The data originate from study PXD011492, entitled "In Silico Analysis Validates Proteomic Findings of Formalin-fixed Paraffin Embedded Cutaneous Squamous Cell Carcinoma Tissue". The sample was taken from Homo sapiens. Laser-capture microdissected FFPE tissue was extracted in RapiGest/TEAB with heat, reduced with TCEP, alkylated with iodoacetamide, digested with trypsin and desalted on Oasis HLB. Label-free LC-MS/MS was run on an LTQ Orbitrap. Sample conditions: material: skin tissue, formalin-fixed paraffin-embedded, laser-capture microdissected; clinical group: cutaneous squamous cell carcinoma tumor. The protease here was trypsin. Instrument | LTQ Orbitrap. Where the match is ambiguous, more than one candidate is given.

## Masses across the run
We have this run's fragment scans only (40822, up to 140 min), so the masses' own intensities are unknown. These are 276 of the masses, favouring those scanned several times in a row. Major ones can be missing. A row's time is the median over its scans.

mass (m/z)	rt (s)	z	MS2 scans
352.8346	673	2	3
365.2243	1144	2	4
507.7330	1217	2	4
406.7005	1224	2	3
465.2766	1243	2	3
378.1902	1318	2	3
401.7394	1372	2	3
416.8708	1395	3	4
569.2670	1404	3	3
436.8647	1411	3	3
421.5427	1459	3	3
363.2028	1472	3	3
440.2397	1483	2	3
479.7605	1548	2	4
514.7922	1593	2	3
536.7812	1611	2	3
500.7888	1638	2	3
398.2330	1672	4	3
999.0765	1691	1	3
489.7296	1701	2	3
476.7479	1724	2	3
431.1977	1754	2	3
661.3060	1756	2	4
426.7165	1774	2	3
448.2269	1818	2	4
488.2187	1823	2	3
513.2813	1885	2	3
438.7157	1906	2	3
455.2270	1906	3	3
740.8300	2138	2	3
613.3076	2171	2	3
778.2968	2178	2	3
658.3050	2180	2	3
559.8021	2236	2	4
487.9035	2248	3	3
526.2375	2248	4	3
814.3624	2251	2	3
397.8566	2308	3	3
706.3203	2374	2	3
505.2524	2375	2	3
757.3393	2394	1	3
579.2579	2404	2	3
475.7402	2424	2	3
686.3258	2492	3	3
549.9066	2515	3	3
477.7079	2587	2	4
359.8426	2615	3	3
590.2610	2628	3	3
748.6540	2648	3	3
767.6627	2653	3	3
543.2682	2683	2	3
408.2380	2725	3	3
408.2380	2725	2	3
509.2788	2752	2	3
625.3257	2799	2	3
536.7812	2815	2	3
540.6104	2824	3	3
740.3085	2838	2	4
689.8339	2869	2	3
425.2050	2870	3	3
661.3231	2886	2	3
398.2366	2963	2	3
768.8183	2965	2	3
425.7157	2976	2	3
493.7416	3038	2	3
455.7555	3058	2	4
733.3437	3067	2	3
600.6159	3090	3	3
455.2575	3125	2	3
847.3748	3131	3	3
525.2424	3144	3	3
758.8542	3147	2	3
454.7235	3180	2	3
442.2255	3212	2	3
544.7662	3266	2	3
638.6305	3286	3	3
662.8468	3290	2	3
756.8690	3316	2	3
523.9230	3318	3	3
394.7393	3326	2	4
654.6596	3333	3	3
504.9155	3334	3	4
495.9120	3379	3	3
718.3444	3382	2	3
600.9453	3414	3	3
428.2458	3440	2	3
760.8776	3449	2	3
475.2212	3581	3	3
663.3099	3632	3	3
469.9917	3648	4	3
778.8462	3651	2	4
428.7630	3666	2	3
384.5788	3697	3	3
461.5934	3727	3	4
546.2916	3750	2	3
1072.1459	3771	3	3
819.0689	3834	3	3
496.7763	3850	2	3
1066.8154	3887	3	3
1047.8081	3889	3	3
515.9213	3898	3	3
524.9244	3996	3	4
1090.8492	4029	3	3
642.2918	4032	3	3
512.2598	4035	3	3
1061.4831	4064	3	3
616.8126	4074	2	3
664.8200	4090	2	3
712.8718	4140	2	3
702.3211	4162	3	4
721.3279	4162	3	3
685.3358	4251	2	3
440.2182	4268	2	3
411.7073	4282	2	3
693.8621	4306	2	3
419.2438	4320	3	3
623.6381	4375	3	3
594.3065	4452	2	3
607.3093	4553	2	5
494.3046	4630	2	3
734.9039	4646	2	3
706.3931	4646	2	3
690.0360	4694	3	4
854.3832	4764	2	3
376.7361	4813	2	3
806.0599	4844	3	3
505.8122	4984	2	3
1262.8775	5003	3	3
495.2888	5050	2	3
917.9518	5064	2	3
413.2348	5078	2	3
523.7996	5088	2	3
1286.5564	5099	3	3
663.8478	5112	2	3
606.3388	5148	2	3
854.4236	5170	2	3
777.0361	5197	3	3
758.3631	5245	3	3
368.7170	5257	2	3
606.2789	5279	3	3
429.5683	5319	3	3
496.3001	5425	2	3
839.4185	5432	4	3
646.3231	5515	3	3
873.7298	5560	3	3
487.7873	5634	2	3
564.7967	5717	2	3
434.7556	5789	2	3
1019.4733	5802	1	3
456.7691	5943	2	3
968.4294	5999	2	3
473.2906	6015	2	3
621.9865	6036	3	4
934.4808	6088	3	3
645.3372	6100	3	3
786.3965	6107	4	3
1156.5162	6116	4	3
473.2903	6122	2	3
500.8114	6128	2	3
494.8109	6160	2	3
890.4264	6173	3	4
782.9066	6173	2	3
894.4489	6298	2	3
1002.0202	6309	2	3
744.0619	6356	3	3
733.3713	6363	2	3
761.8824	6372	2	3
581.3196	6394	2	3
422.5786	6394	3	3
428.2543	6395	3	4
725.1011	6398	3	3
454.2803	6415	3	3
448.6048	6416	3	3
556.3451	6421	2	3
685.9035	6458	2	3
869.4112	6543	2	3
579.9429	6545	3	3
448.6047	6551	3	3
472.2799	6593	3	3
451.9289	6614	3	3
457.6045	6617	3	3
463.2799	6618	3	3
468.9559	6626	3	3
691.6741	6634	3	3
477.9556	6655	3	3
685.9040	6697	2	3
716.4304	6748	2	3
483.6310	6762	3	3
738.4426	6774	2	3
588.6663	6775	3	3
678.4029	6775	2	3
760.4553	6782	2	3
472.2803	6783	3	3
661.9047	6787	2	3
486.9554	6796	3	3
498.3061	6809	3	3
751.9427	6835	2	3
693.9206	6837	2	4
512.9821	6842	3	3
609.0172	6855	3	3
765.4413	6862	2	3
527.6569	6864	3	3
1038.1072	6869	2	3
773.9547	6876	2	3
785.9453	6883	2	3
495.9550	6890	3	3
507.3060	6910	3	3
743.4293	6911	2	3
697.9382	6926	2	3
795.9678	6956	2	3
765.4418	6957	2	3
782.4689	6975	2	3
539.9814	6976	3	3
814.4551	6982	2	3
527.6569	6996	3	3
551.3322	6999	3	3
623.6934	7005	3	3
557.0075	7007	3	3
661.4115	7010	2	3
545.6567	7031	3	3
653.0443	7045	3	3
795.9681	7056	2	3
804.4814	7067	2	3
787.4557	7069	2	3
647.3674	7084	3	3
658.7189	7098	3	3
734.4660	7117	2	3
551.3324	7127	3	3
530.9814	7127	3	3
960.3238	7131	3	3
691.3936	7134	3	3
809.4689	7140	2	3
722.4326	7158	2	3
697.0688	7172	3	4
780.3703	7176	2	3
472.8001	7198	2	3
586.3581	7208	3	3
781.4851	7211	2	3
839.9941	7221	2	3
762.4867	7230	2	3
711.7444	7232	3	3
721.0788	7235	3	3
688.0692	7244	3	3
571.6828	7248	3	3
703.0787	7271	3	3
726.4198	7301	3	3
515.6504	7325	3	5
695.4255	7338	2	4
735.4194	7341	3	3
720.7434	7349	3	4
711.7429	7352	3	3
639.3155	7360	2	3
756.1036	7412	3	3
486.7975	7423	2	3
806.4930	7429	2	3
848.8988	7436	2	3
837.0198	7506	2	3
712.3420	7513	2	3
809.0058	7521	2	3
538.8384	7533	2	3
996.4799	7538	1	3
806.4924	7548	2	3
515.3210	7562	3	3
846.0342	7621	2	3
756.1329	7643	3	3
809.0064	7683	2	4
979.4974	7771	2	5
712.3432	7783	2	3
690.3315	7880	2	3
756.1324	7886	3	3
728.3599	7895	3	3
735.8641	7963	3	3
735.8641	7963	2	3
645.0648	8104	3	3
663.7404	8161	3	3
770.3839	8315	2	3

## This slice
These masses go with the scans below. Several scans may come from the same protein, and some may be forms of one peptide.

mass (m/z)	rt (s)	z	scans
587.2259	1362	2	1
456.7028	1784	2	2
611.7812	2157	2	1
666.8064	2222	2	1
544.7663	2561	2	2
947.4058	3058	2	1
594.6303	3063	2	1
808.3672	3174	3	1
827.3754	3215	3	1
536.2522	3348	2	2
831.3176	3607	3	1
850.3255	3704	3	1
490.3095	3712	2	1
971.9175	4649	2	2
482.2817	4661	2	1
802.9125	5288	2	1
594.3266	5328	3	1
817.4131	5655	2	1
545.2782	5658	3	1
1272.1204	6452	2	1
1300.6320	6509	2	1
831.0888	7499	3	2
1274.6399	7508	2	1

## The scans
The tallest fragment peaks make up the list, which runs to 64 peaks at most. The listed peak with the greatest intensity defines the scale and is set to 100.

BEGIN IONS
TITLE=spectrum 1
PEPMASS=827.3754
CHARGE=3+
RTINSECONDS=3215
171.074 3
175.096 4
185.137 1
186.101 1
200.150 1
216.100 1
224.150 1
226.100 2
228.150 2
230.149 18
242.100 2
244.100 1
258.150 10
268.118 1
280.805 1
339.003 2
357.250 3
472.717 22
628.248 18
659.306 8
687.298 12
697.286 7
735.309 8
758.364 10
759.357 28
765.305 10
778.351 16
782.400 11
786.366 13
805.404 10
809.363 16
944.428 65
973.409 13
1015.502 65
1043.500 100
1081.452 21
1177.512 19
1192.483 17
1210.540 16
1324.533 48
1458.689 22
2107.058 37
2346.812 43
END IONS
Sequences that fit:
#1 (+57.02)-TVETRDGQVINETSQHHDDLE | outside chance, 30%
Peak identities: 230.149 a2, 258.150 b2, 472.717 b8(2+), 628.248 y5, 759.357 b6, 765.305 y6, 944.428 b8, 1015.502 a9, 1043.500 b9, 1081.452 y9, 1192.483 y10-18, 1324.533 y11

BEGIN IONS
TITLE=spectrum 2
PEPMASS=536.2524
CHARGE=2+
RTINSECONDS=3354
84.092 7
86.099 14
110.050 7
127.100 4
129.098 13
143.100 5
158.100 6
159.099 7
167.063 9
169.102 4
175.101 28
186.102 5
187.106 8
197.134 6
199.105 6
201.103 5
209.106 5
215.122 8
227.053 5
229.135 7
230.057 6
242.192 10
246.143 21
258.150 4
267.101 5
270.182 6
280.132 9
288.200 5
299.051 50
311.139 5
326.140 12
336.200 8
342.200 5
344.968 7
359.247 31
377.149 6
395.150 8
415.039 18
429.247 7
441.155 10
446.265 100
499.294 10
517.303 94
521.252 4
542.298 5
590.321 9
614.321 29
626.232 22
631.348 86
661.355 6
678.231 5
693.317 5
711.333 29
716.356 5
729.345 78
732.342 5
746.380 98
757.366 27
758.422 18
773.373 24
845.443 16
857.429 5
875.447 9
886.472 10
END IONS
Sequences that fit:
#1 (-17.03)-QDVDNASLAR | secure, 99%
Peak identities: 86.099 imm L/I, 326.140 b3, 359.247 y3, 429.247 y4-17, 441.155 b4, 446.265 y4, 499.294 y5-18, 517.303 y5, 614.321 y6-17, 626.232 b6, 631.348 y6, 729.345 y7-17, 746.380 y7, 845.443 y8

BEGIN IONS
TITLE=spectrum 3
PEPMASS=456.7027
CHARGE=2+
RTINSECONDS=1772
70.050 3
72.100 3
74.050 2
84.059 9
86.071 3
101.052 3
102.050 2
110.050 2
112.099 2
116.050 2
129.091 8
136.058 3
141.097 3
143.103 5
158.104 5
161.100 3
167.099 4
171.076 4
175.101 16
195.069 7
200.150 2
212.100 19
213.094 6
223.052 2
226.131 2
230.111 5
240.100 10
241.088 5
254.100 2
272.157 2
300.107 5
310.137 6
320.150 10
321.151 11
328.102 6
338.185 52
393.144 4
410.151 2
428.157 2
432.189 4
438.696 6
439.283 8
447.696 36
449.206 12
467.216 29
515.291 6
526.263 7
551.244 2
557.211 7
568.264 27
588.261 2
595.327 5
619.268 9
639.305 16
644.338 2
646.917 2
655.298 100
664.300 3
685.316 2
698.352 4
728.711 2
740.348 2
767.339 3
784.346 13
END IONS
Sequences that fit:
#1 QESTEYR | secure, 99%
Peak identities: 230.111 a2, 240.100 b2-18, 321.151 y2-17, 338.185 y2, 447.696 precursor-18(2+), 449.206 y3-18, 467.216 y3, 551.244 y4-17, 557.211 b5-18, 568.264 y4, 655.298 y5, 784.346 y6

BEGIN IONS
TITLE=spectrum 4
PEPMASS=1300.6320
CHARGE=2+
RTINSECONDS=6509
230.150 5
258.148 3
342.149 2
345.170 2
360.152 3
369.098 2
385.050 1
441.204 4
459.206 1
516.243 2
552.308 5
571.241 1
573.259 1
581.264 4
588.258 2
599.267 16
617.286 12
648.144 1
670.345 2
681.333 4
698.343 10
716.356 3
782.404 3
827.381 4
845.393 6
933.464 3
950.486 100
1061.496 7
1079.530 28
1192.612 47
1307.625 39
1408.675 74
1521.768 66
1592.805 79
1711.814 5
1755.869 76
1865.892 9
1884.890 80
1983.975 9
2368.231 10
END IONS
Sequences that fit:
#1 (+57.02)-TVSGNTVEYALTDLEPATEYTLR | uncertain, 60%
Peak identities: 230.150 a2, 258.148 b2, 345.170 b3, 360.152 internal SGNT, 459.206 internal TDLE, 516.243 b5, 552.308 y4, 599.267 b6-18, 617.286 b6, 698.343 b7-18, 716.356 b7, 782.404 y6, 827.381 b8-18, 845.393 b8, 933.464 y8-17, 950.486 y8, 1061.496 b10-18, 1079.530 y9, 1192.612 y10, 1307.625 y11, 1408.675 b13, 1521.768 b14, 1592.805 y14, 1755.869 y15, 1884.890 y16, 1983.975 y17

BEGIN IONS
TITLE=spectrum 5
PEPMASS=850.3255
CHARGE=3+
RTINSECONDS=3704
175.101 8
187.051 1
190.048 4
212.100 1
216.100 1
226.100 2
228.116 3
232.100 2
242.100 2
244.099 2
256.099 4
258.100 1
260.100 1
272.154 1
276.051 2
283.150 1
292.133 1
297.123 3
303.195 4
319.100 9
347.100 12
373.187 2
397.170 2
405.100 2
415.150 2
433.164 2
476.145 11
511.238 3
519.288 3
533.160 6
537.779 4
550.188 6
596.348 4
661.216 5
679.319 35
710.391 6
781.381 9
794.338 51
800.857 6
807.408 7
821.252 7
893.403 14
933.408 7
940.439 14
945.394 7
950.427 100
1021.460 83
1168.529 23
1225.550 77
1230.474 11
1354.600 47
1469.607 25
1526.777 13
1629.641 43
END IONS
Sequences that fit:
#1 (+57.02)-C(+57.02)EEGQC(+57.02)VC(+57.02)DEGFAGVDC(+57.02)SEKR | favoured, 75%
Peak identities: 319.100 a2, 347.100 b2, 405.100 internal C(+57.02)DE, 476.145 b3, 511.238 y9(2+), 519.288 y4, 533.160 b4, 661.216 b5, 679.319 y5, 794.338 y6, 821.252 b6, 893.403 y7, 933.408 y8-17, 950.427 y8, 1021.460 y9, 1168.529 y10, 1225.550 y11, 1354.600 y12, 1469.607 y13, 1629.641 y14

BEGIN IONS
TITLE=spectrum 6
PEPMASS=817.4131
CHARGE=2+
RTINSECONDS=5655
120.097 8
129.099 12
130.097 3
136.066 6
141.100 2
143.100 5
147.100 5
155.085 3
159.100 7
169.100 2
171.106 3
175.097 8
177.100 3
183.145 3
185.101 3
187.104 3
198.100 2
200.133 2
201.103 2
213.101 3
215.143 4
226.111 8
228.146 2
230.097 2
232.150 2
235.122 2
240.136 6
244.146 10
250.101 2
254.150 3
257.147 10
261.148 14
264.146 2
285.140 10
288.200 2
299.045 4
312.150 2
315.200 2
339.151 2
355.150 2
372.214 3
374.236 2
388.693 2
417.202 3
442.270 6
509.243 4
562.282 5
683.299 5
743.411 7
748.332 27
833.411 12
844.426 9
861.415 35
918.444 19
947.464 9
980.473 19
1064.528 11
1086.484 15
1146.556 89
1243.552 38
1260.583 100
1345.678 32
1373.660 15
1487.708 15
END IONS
Sequences that fit:
#1 REEFWLGLDNLNK | secure, 99%
Peak identities: 129.099 y1-18, 374.236 y3, 748.332 b5, 861.415 b6, 918.444 b7, 1146.556 b9, 1243.552 b10-17, 1260.583 b10, 1345.678 a11, 1373.660 b11, 1487.708 b12

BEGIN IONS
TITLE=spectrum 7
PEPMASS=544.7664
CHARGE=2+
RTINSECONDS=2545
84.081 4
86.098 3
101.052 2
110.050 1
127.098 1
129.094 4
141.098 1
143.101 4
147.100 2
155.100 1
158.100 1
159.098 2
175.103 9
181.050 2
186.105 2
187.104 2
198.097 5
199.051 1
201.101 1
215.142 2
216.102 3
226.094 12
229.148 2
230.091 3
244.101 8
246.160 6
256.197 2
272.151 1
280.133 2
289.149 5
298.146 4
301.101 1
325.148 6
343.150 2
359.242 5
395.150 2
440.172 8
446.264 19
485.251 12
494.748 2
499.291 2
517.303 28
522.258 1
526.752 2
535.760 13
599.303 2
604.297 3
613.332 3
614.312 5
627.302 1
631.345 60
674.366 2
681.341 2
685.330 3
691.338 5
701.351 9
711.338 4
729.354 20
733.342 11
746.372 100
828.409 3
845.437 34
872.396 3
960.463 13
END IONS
Against scan 2, this peptide measures about 17.03 Da heavier. The peaks in common include scan 2's y4, y5, y6, y7 and y8.
Sequences that fit:
#1 QDVDNASLAR | secure, 99%
Peak identities: 325.148 b3-18, 440.172 b4-18, 446.264 y4, 499.291 y5-18, 517.303 y5, 535.760 precursor-18(2+), 613.332 y6-18, 614.312 y6-17, 631.345 y6, 729.354 y7-17, 746.372 y7, 828.409 y8-17, 845.437 y8, 960.463 y9

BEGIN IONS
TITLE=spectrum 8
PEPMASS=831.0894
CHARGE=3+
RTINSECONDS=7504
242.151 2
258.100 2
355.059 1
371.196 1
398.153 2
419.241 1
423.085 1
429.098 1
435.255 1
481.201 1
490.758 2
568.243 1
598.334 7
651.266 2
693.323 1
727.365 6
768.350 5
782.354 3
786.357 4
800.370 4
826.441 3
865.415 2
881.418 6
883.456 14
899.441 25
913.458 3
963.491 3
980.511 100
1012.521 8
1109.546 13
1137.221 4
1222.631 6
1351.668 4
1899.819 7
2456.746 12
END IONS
Sequences that fit:
#1 VPGDQTSTIIQELEPGVEYFIR | secure, 99%
Peak identities: 490.758 y8(2+), 598.334 y4, 727.365 y5, 768.350 b8-18, 786.357 b8, 826.441 y6, 881.418 b9-18, 883.456 y7, 899.441 b9, 963.491 y8-17, 980.511 y8, 1012.521 b10, 1109.546 y9, 1222.631 y10, 1351.668 y11

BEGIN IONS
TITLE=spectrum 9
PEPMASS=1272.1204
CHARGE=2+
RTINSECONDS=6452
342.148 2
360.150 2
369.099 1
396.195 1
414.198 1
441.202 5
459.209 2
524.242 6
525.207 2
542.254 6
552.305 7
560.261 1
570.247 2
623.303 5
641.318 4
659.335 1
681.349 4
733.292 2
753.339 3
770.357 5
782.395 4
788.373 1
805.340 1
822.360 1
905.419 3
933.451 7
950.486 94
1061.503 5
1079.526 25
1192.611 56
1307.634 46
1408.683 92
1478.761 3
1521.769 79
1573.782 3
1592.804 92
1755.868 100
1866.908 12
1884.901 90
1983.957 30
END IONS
Sequences that fit:
#1 TVSGNTVEYALTDLEPATEYTLR | secure, 99%
Peak identities: 360.150 internal SGNT, 441.202 b5-18, 459.209 b5, 542.254 b6-18, 552.305 y4, 560.261 b6, 641.318 b7-18, 659.335 b7, 681.349 y5, 770.357 b8-18, 782.395 y6, 788.373 b8, 933.451 y8-17, 950.486 y8, 1061.503 y9-18, 1079.526 y9, 1192.611 y10, 1307.634 y11, 1408.683 y12, 1521.769 y13, 1592.804 y14, 1755.868 y15, 1866.908 y16-18, 1884.901 y16, 1983.957 y17

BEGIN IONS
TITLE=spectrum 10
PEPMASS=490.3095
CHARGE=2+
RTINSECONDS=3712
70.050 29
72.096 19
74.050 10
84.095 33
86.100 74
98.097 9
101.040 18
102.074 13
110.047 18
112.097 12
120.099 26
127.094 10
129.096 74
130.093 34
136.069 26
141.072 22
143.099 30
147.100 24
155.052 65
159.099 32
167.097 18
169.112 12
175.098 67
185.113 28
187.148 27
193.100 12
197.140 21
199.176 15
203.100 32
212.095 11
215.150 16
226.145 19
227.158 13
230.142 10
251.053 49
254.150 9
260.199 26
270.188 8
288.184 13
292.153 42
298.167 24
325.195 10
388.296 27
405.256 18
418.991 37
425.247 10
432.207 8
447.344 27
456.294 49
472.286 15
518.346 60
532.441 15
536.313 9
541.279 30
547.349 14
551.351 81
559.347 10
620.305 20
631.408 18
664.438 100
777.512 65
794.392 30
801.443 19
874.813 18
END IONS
Sequences that fit:
#1 TTILYKLK | secure, 98%
Peak identities: 203.100 b2, 260.199 y2, 388.296 y3, 551.351 y4, 664.438 y5, 777.512 y6

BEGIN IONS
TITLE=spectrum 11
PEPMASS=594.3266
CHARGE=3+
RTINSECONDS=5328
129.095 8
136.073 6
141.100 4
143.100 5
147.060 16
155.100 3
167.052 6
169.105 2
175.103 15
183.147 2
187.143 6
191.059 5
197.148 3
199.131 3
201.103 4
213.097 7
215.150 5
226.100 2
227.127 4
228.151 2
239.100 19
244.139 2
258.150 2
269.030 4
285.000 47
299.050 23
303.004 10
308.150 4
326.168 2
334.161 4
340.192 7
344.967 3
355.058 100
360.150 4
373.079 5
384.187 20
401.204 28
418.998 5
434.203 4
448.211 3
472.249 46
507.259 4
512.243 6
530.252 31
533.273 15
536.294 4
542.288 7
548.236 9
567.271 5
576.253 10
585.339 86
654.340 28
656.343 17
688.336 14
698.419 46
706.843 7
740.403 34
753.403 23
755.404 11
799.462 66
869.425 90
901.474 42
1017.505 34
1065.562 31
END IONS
Sequences that fit:
#1 (+57.02)-KQSEPLEITLLAPER | uncertain, 40%
#2 K(+57.02)QSEPLEITLLAPER | outside chance, 20%
#3 KQSE(+57.02)PLEITLLAPER | outside chance, 10%
Peak identities (best match): 384.187 b3-17, 472.249 y4, 512.243 b4-18, 530.252 b4, 533.273 b9-18(2+), 542.288 b9(2+), 585.339 y5, 698.419 y6, 740.403 b6, 799.462 y7, 869.425 b7, 1065.562 b9-18

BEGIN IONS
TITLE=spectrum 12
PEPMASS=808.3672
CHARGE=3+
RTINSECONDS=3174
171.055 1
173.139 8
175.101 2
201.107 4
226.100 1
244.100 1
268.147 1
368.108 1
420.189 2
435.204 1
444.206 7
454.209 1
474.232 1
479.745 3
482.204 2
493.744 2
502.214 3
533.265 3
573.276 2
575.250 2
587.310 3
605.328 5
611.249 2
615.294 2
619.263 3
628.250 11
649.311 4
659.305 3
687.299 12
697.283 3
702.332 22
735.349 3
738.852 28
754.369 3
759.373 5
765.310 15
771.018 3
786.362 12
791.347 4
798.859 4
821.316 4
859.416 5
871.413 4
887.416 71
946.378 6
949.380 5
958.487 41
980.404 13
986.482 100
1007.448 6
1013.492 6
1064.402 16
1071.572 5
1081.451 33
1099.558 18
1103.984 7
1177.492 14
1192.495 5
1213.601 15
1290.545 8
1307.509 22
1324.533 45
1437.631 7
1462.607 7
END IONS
Sequences that fit:
#1 TVETRDGQVINETSQHHDDLE | secure, 99%
Peak identities: 435.204 b8-18(2+), 444.206 b8(2+), 493.744 b9(2+), 587.310 b5, 628.250 y5, 702.332 b6, 759.373 b7, 765.310 y6, 859.416 a8, 887.416 b8, 958.487 a9, 980.404 y8, 986.482 b9, 1064.402 y9-17, 1071.572 a10, 1081.451 y9, 1099.558 b10, 1192.495 y10-18, 1213.601 b11, 1307.509 y11-17, 1324.533 y11, 1437.631 y12

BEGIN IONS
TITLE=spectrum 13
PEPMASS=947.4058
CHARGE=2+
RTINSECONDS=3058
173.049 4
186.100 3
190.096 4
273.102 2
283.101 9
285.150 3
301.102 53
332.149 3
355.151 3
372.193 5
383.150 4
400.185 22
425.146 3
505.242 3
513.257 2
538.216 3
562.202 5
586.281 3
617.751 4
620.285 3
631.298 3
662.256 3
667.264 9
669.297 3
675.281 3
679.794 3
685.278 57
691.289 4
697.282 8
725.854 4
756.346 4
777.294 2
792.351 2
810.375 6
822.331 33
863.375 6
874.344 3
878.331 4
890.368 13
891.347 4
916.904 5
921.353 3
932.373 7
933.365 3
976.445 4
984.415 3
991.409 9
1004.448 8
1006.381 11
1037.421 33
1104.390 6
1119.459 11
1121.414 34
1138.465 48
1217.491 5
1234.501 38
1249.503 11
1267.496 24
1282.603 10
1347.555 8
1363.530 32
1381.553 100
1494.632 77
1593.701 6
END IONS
Sequences that fit:
#1 DGQVINETSQHH(+57.02)DDLE | uncertain, 60%
#2 DGQVINETSQHHD(+57.02)DLE | outside chance, 5%
#3 DGQVINETSQHHDD(+57.02)LE | outside chance, 5%
Peak identities (best match): 283.101 b3-18, 383.150 b4-17, 400.185 b4, 513.257 b5, 667.264 y5-18, 685.278 y5, 756.346 b7, 822.331 y6, 932.373 y7-18, 933.365 y7-17, 1037.421 y8, 1138.465 y9, 1249.503 y10-18, 1267.496 y10, 1363.530 y11-18, 1381.553 y11, 1494.632 y12, 1593.701 y13

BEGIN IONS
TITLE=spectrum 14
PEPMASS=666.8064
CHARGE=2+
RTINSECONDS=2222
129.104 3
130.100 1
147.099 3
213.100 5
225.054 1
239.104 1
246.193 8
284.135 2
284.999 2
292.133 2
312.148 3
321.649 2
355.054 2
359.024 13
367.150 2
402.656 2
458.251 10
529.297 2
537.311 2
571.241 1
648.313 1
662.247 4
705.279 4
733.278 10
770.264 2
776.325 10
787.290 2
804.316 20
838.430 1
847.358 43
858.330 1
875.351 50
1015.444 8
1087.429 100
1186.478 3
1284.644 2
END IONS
Sequences that fit: unassigned

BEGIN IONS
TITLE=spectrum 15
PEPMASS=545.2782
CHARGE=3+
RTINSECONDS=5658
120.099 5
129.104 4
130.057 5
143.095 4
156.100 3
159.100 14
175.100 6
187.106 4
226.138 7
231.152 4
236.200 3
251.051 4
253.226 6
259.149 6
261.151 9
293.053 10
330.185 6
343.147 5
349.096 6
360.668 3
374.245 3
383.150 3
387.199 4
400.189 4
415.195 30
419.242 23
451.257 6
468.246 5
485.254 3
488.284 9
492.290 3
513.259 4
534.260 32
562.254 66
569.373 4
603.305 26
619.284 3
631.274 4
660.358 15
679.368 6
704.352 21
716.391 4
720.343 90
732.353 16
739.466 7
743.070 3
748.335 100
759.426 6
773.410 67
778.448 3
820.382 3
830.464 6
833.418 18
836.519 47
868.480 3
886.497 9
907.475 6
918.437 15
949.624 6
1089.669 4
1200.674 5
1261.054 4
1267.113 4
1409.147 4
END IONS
Same neutral mass as scan 6, in a different charge state and at about the same time. Shared peaks include scan 6's b5, b7 and y3.
Sequences that fit:
#1 REEFWLGLDNLNK | secure, 99%
Peak identities: 261.151 y2, 374.245 y3, 387.199 a3, 415.195 b3, 488.284 y4, 534.260 a4, 562.254 b4, 603.305 y5, 716.391 y6, 720.343 a5, 748.335 b5, 773.410 y7, 868.480 y8-18, 886.497 y8, 918.437 b7

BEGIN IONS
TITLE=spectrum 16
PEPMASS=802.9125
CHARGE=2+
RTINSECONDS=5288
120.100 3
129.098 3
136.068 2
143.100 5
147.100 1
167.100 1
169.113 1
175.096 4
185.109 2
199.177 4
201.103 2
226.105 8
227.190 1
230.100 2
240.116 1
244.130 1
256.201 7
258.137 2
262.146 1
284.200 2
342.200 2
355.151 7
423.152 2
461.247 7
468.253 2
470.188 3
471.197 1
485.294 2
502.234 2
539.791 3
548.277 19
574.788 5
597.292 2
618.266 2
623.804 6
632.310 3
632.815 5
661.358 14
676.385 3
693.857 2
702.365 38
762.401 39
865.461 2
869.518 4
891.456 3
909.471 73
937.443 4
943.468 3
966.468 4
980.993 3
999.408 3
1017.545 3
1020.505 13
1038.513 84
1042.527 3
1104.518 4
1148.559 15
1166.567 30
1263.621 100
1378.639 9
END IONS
Sequences that fit:
#1 LLDPQEFTLSGTQR | secure, 99%
Peak identities: 199.177 a2, 342.200 b3, 461.247 y4, 470.188 internal DPQE, 548.277 y5, 574.788 y10-18(2+), 623.804 y11-17(2+), 632.310 y11(2+), 661.358 y6, 762.401 y7, 891.456 y8-18, 909.471 y8, 1020.505 y9-18, 1038.513 y9, 1148.559 y10-18, 1166.567 y10, 1263.621 y11, 1378.639 y12

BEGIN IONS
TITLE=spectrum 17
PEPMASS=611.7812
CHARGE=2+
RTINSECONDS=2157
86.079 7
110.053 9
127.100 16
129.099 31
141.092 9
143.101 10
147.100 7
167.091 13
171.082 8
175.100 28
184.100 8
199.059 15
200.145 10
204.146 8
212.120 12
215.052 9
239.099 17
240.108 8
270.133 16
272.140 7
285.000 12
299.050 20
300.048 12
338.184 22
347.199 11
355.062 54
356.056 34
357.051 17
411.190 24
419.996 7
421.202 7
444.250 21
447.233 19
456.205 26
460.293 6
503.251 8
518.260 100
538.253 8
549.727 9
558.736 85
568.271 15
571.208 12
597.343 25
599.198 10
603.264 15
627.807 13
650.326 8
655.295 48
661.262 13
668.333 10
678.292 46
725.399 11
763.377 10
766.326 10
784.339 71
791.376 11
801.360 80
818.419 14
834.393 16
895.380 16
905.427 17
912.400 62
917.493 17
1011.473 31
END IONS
Sequences that fit:
#1 (-17.03)-QAKQESTEYR | secure, 99%
Peak identities: 338.184 y2, 568.271 b5, 603.264 precursor-17(2+), 655.295 b6, 766.326 y6-18, 784.339 y6, 895.380 y7-17, 912.400 y7

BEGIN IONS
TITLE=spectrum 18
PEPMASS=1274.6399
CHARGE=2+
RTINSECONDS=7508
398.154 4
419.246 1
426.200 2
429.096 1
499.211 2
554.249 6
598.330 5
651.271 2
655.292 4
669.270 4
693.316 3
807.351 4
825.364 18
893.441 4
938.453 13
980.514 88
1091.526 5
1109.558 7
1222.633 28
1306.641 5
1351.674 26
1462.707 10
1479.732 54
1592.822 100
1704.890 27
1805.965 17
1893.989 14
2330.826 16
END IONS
Sequences that fit:
#1 (+57.02)-VPGDQTSTIIQELEPGVEYFIR | outside chance, 25%
#2 VPGD(+57.02)QTSTIIQELEPGVEYFIR | outside chance, 5%
Peak identities (best match): 426.200 b4, 499.211 internal PGDQT, 554.249 b5, 598.330 y4, 655.292 b6, 693.316 internal PGVEYF, 825.364 b8-18, 938.453 b9-18, 980.514 y8, 1091.526 y9-18, 1109.558 y9, 1222.633 y10, 1351.674 y11, 1462.707 y12-17, 1479.732 y12, 1592.822 y13, 1893.989 y16

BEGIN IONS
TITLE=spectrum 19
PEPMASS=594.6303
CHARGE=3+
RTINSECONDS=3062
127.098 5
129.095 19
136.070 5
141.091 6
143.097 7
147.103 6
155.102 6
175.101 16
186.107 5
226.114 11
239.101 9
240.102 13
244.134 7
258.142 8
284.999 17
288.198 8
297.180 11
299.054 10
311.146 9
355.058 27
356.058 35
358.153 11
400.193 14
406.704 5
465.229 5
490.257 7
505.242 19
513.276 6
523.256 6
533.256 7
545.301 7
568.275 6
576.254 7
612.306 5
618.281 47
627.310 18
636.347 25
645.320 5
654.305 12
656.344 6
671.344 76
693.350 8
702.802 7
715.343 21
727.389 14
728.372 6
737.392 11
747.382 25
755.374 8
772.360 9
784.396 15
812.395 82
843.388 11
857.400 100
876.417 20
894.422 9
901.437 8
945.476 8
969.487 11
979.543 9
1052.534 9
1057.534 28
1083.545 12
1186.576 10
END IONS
Sequences that fit:
#1 (+57.02)-RADLNQGIGEPQSPSR | outside chance, 30%
#2 RAD(+57.02)LNQGIGEPQSPSR | outside chance, 10%
Peak identities (best match): 400.193 b3, 406.704 b7(2+), 513.276 b4, 627.310 b5, 654.305 y6-17, 671.344 y6, 755.374 b6, 784.396 a7, 812.395 b7, 857.400 y8

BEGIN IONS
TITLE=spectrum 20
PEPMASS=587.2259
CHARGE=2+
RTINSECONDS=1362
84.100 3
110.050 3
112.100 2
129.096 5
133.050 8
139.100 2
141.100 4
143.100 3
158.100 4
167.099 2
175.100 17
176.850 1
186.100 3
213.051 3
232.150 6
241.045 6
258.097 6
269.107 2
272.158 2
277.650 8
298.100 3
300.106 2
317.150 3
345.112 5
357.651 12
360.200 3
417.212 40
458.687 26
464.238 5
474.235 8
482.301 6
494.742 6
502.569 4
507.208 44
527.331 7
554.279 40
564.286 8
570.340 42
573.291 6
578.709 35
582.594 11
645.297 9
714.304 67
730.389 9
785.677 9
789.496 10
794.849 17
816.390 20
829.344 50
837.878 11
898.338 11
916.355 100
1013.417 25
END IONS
Sequences that fit:
#1 C(+57.02)PSDC(+57.02)HGQGR | secure, 99%
Peak identities: 360.200 y3, 458.687 y8(2+), 507.208 y9(2+), 554.279 y5, 578.709 precursor-17(2+), 714.304 y6, 829.344 y7, 916.355 y8, 1013.417 y9

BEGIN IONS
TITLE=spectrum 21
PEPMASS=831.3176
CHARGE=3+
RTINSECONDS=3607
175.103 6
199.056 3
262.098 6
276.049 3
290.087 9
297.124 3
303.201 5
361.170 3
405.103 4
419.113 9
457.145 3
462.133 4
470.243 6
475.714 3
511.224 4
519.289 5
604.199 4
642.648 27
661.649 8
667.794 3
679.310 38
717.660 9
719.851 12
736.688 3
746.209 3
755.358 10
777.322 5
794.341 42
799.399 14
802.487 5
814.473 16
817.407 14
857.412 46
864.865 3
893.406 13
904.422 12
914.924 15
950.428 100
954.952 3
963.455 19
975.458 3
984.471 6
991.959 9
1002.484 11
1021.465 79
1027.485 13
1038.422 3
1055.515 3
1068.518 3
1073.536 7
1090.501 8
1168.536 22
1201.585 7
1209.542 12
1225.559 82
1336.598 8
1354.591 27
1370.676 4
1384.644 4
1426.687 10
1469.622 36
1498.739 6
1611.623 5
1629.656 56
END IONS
Sequences that fit:
#1 C(+57.02)EEGQC(+57.02)VC(+57.02)DEGFAGVDC(+57.02)SEKR | secure, 99%
Peak identities: 405.103 internal C(+57.02)DE, 419.113 b3, 475.714 y8(2+), 519.289 y4, 604.199 b5, 679.310 y5, 746.209 b6-18, 777.322 y6-17, 794.341 y6, 864.865 y15(2+), 893.406 y7, 950.428 y8, 1021.465 y9, 1168.536 y10, 1225.559 y11, 1336.598 y12-18, 1354.591 y12, 1469.622 y13, 1611.623 y14-18, 1629.656 y14

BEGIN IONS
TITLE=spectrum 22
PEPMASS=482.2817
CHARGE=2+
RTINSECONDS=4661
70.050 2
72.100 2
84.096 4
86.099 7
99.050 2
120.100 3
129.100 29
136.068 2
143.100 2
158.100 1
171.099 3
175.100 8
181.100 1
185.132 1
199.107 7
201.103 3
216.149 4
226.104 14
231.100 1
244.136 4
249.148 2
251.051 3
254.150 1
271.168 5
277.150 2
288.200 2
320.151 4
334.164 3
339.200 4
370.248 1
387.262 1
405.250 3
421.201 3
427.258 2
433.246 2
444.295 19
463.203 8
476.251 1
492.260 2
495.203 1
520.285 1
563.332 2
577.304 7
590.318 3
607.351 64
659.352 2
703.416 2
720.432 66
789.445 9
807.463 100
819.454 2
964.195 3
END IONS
Sequences that fit:
#1 (+57.02)-VSIYGVIR | probable, 90%
Peak identities: 129.100 a1, 277.150 internal IY, 288.200 y2, 339.200 b3-18, 370.248 y3-17, 387.262 y3, 427.258 y4-17, 444.295 y4, 520.285 b4, 577.304 b5, 590.318 y5-17, 607.351 y5, 703.416 y6-17, 720.432 y6, 789.445 b7, 807.463 y7

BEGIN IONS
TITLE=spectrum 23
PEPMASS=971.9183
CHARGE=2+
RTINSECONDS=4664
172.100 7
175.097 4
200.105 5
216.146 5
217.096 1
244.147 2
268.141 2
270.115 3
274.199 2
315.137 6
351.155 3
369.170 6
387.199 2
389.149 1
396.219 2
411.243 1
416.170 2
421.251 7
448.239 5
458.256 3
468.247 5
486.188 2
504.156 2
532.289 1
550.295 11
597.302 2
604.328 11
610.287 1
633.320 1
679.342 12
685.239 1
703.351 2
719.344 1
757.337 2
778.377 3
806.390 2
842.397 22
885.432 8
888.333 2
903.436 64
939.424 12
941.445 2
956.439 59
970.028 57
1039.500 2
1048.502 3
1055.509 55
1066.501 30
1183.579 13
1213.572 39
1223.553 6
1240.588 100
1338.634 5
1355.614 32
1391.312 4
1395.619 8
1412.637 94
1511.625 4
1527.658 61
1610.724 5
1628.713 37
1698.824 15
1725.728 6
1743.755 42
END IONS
Sequences that fit:
#1 (+57.02)-AADTDGDGQVNYEEFVR | favoured, 65%
Peak identities: 200.105 b2, 416.170 b4, 421.251 y3, 532.289 y4-18, 550.295 y4, 679.342 y5, 685.239 b7-18, 842.397 y6, 888.333 b9, 939.424 y7-17, 956.439 y7, 1055.509 y8, 1183.579 y9, 1223.553 y10-17, 1240.588 y10, 1355.614 y11, 1395.619 y12-17, 1412.637 y12, 1527.658 y13, 1610.724 y14-18, 1628.713 y14, 1725.728 y15-18, 1743.755 y15

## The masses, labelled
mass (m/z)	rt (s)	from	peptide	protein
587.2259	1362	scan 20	C(+57.02)PSDC(+57.02)HGQGR	TNC
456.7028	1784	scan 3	QESTEYR	VIM
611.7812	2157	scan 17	(-17.03)-QAKQESTEYR	VIM
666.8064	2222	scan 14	unknown	-
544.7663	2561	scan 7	QDVDNASLAR	VIM
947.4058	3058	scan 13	DGQVINETSQHH(+57.02)DDLE (uncertain)	VIM, if the peptide is right
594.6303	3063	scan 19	(+57.02)-RADLNQGIGEPQSPSR (only a guess)	EFHD2, if the peptide is right
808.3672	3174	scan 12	TVETRDGQVINETSQHHDDLE	VIM
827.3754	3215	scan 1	(+57.02)-TVETRDGQVINETSQHHDDLE (only a guess)	VIM, if the peptide is right
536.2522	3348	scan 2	(-17.03)-QDVDNASLAR	VIM
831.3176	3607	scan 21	C(+57.02)EEGQC(+57.02)VC(+57.02)DEGFAGVDC(+57.02)SEKR	TNC
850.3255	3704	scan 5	(+57.02)-C(+57.02)EEGQC(+57.02)VC(+57.02)DEGFAGVDC(+57.02)SEKR (uncertain)	TNC, if the peptide is right
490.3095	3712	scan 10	TTILYKLK	ARF1 (or a close relative)
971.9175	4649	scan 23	(+57.02)-AADTDGDGQVNYEEFVR (uncertain)	CALML3, if the peptide is right
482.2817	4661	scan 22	(+57.02)-VSIYGVIR	TNC
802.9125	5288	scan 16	LLDPQEFTLSGTQR	TNC
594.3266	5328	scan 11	(+57.02)-KQSEPLEITLLAPER (only a guess)	TNC, if the peptide is right
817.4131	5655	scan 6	REEFWLGLDNLNK	TNC
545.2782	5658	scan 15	REEFWLGLDNLNK	TNC
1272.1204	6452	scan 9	TVSGNTVEYALTDLEPATEYTLR	TNC
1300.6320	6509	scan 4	(+57.02)-TVSGNTVEYALTDLEPATEYTLR (uncertain)	TNC, if the peptide is right
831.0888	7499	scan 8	VPGDQTSTIIQELEPGVEYFIR	TNC
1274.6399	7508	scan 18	(+57.02)-VPGDQTSTIIQELEPGVEYFIR (only a guess)	TNC, if the peptide is right

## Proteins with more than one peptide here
- Scans 2, 3, 7, 12 and 17: 4 peptides of Vimentin (VIM, P08670). These scans cover residues 208-217, 311-320 and 446-466 of its 466 residues. Scans 1 and 13 may belong here too.
- Scans 6, 8, 9, 15, 16, 20, 21 and 22: 7 peptides of Tenascin (TNC, P24821). These scans cover residues 356-376, 563-572, 670-691, 1415-1422, 1569-1582, 1844-1866 and 2051-2063 of its 2201 residues. Scans 4, 5, 11 and 18 may belong here too.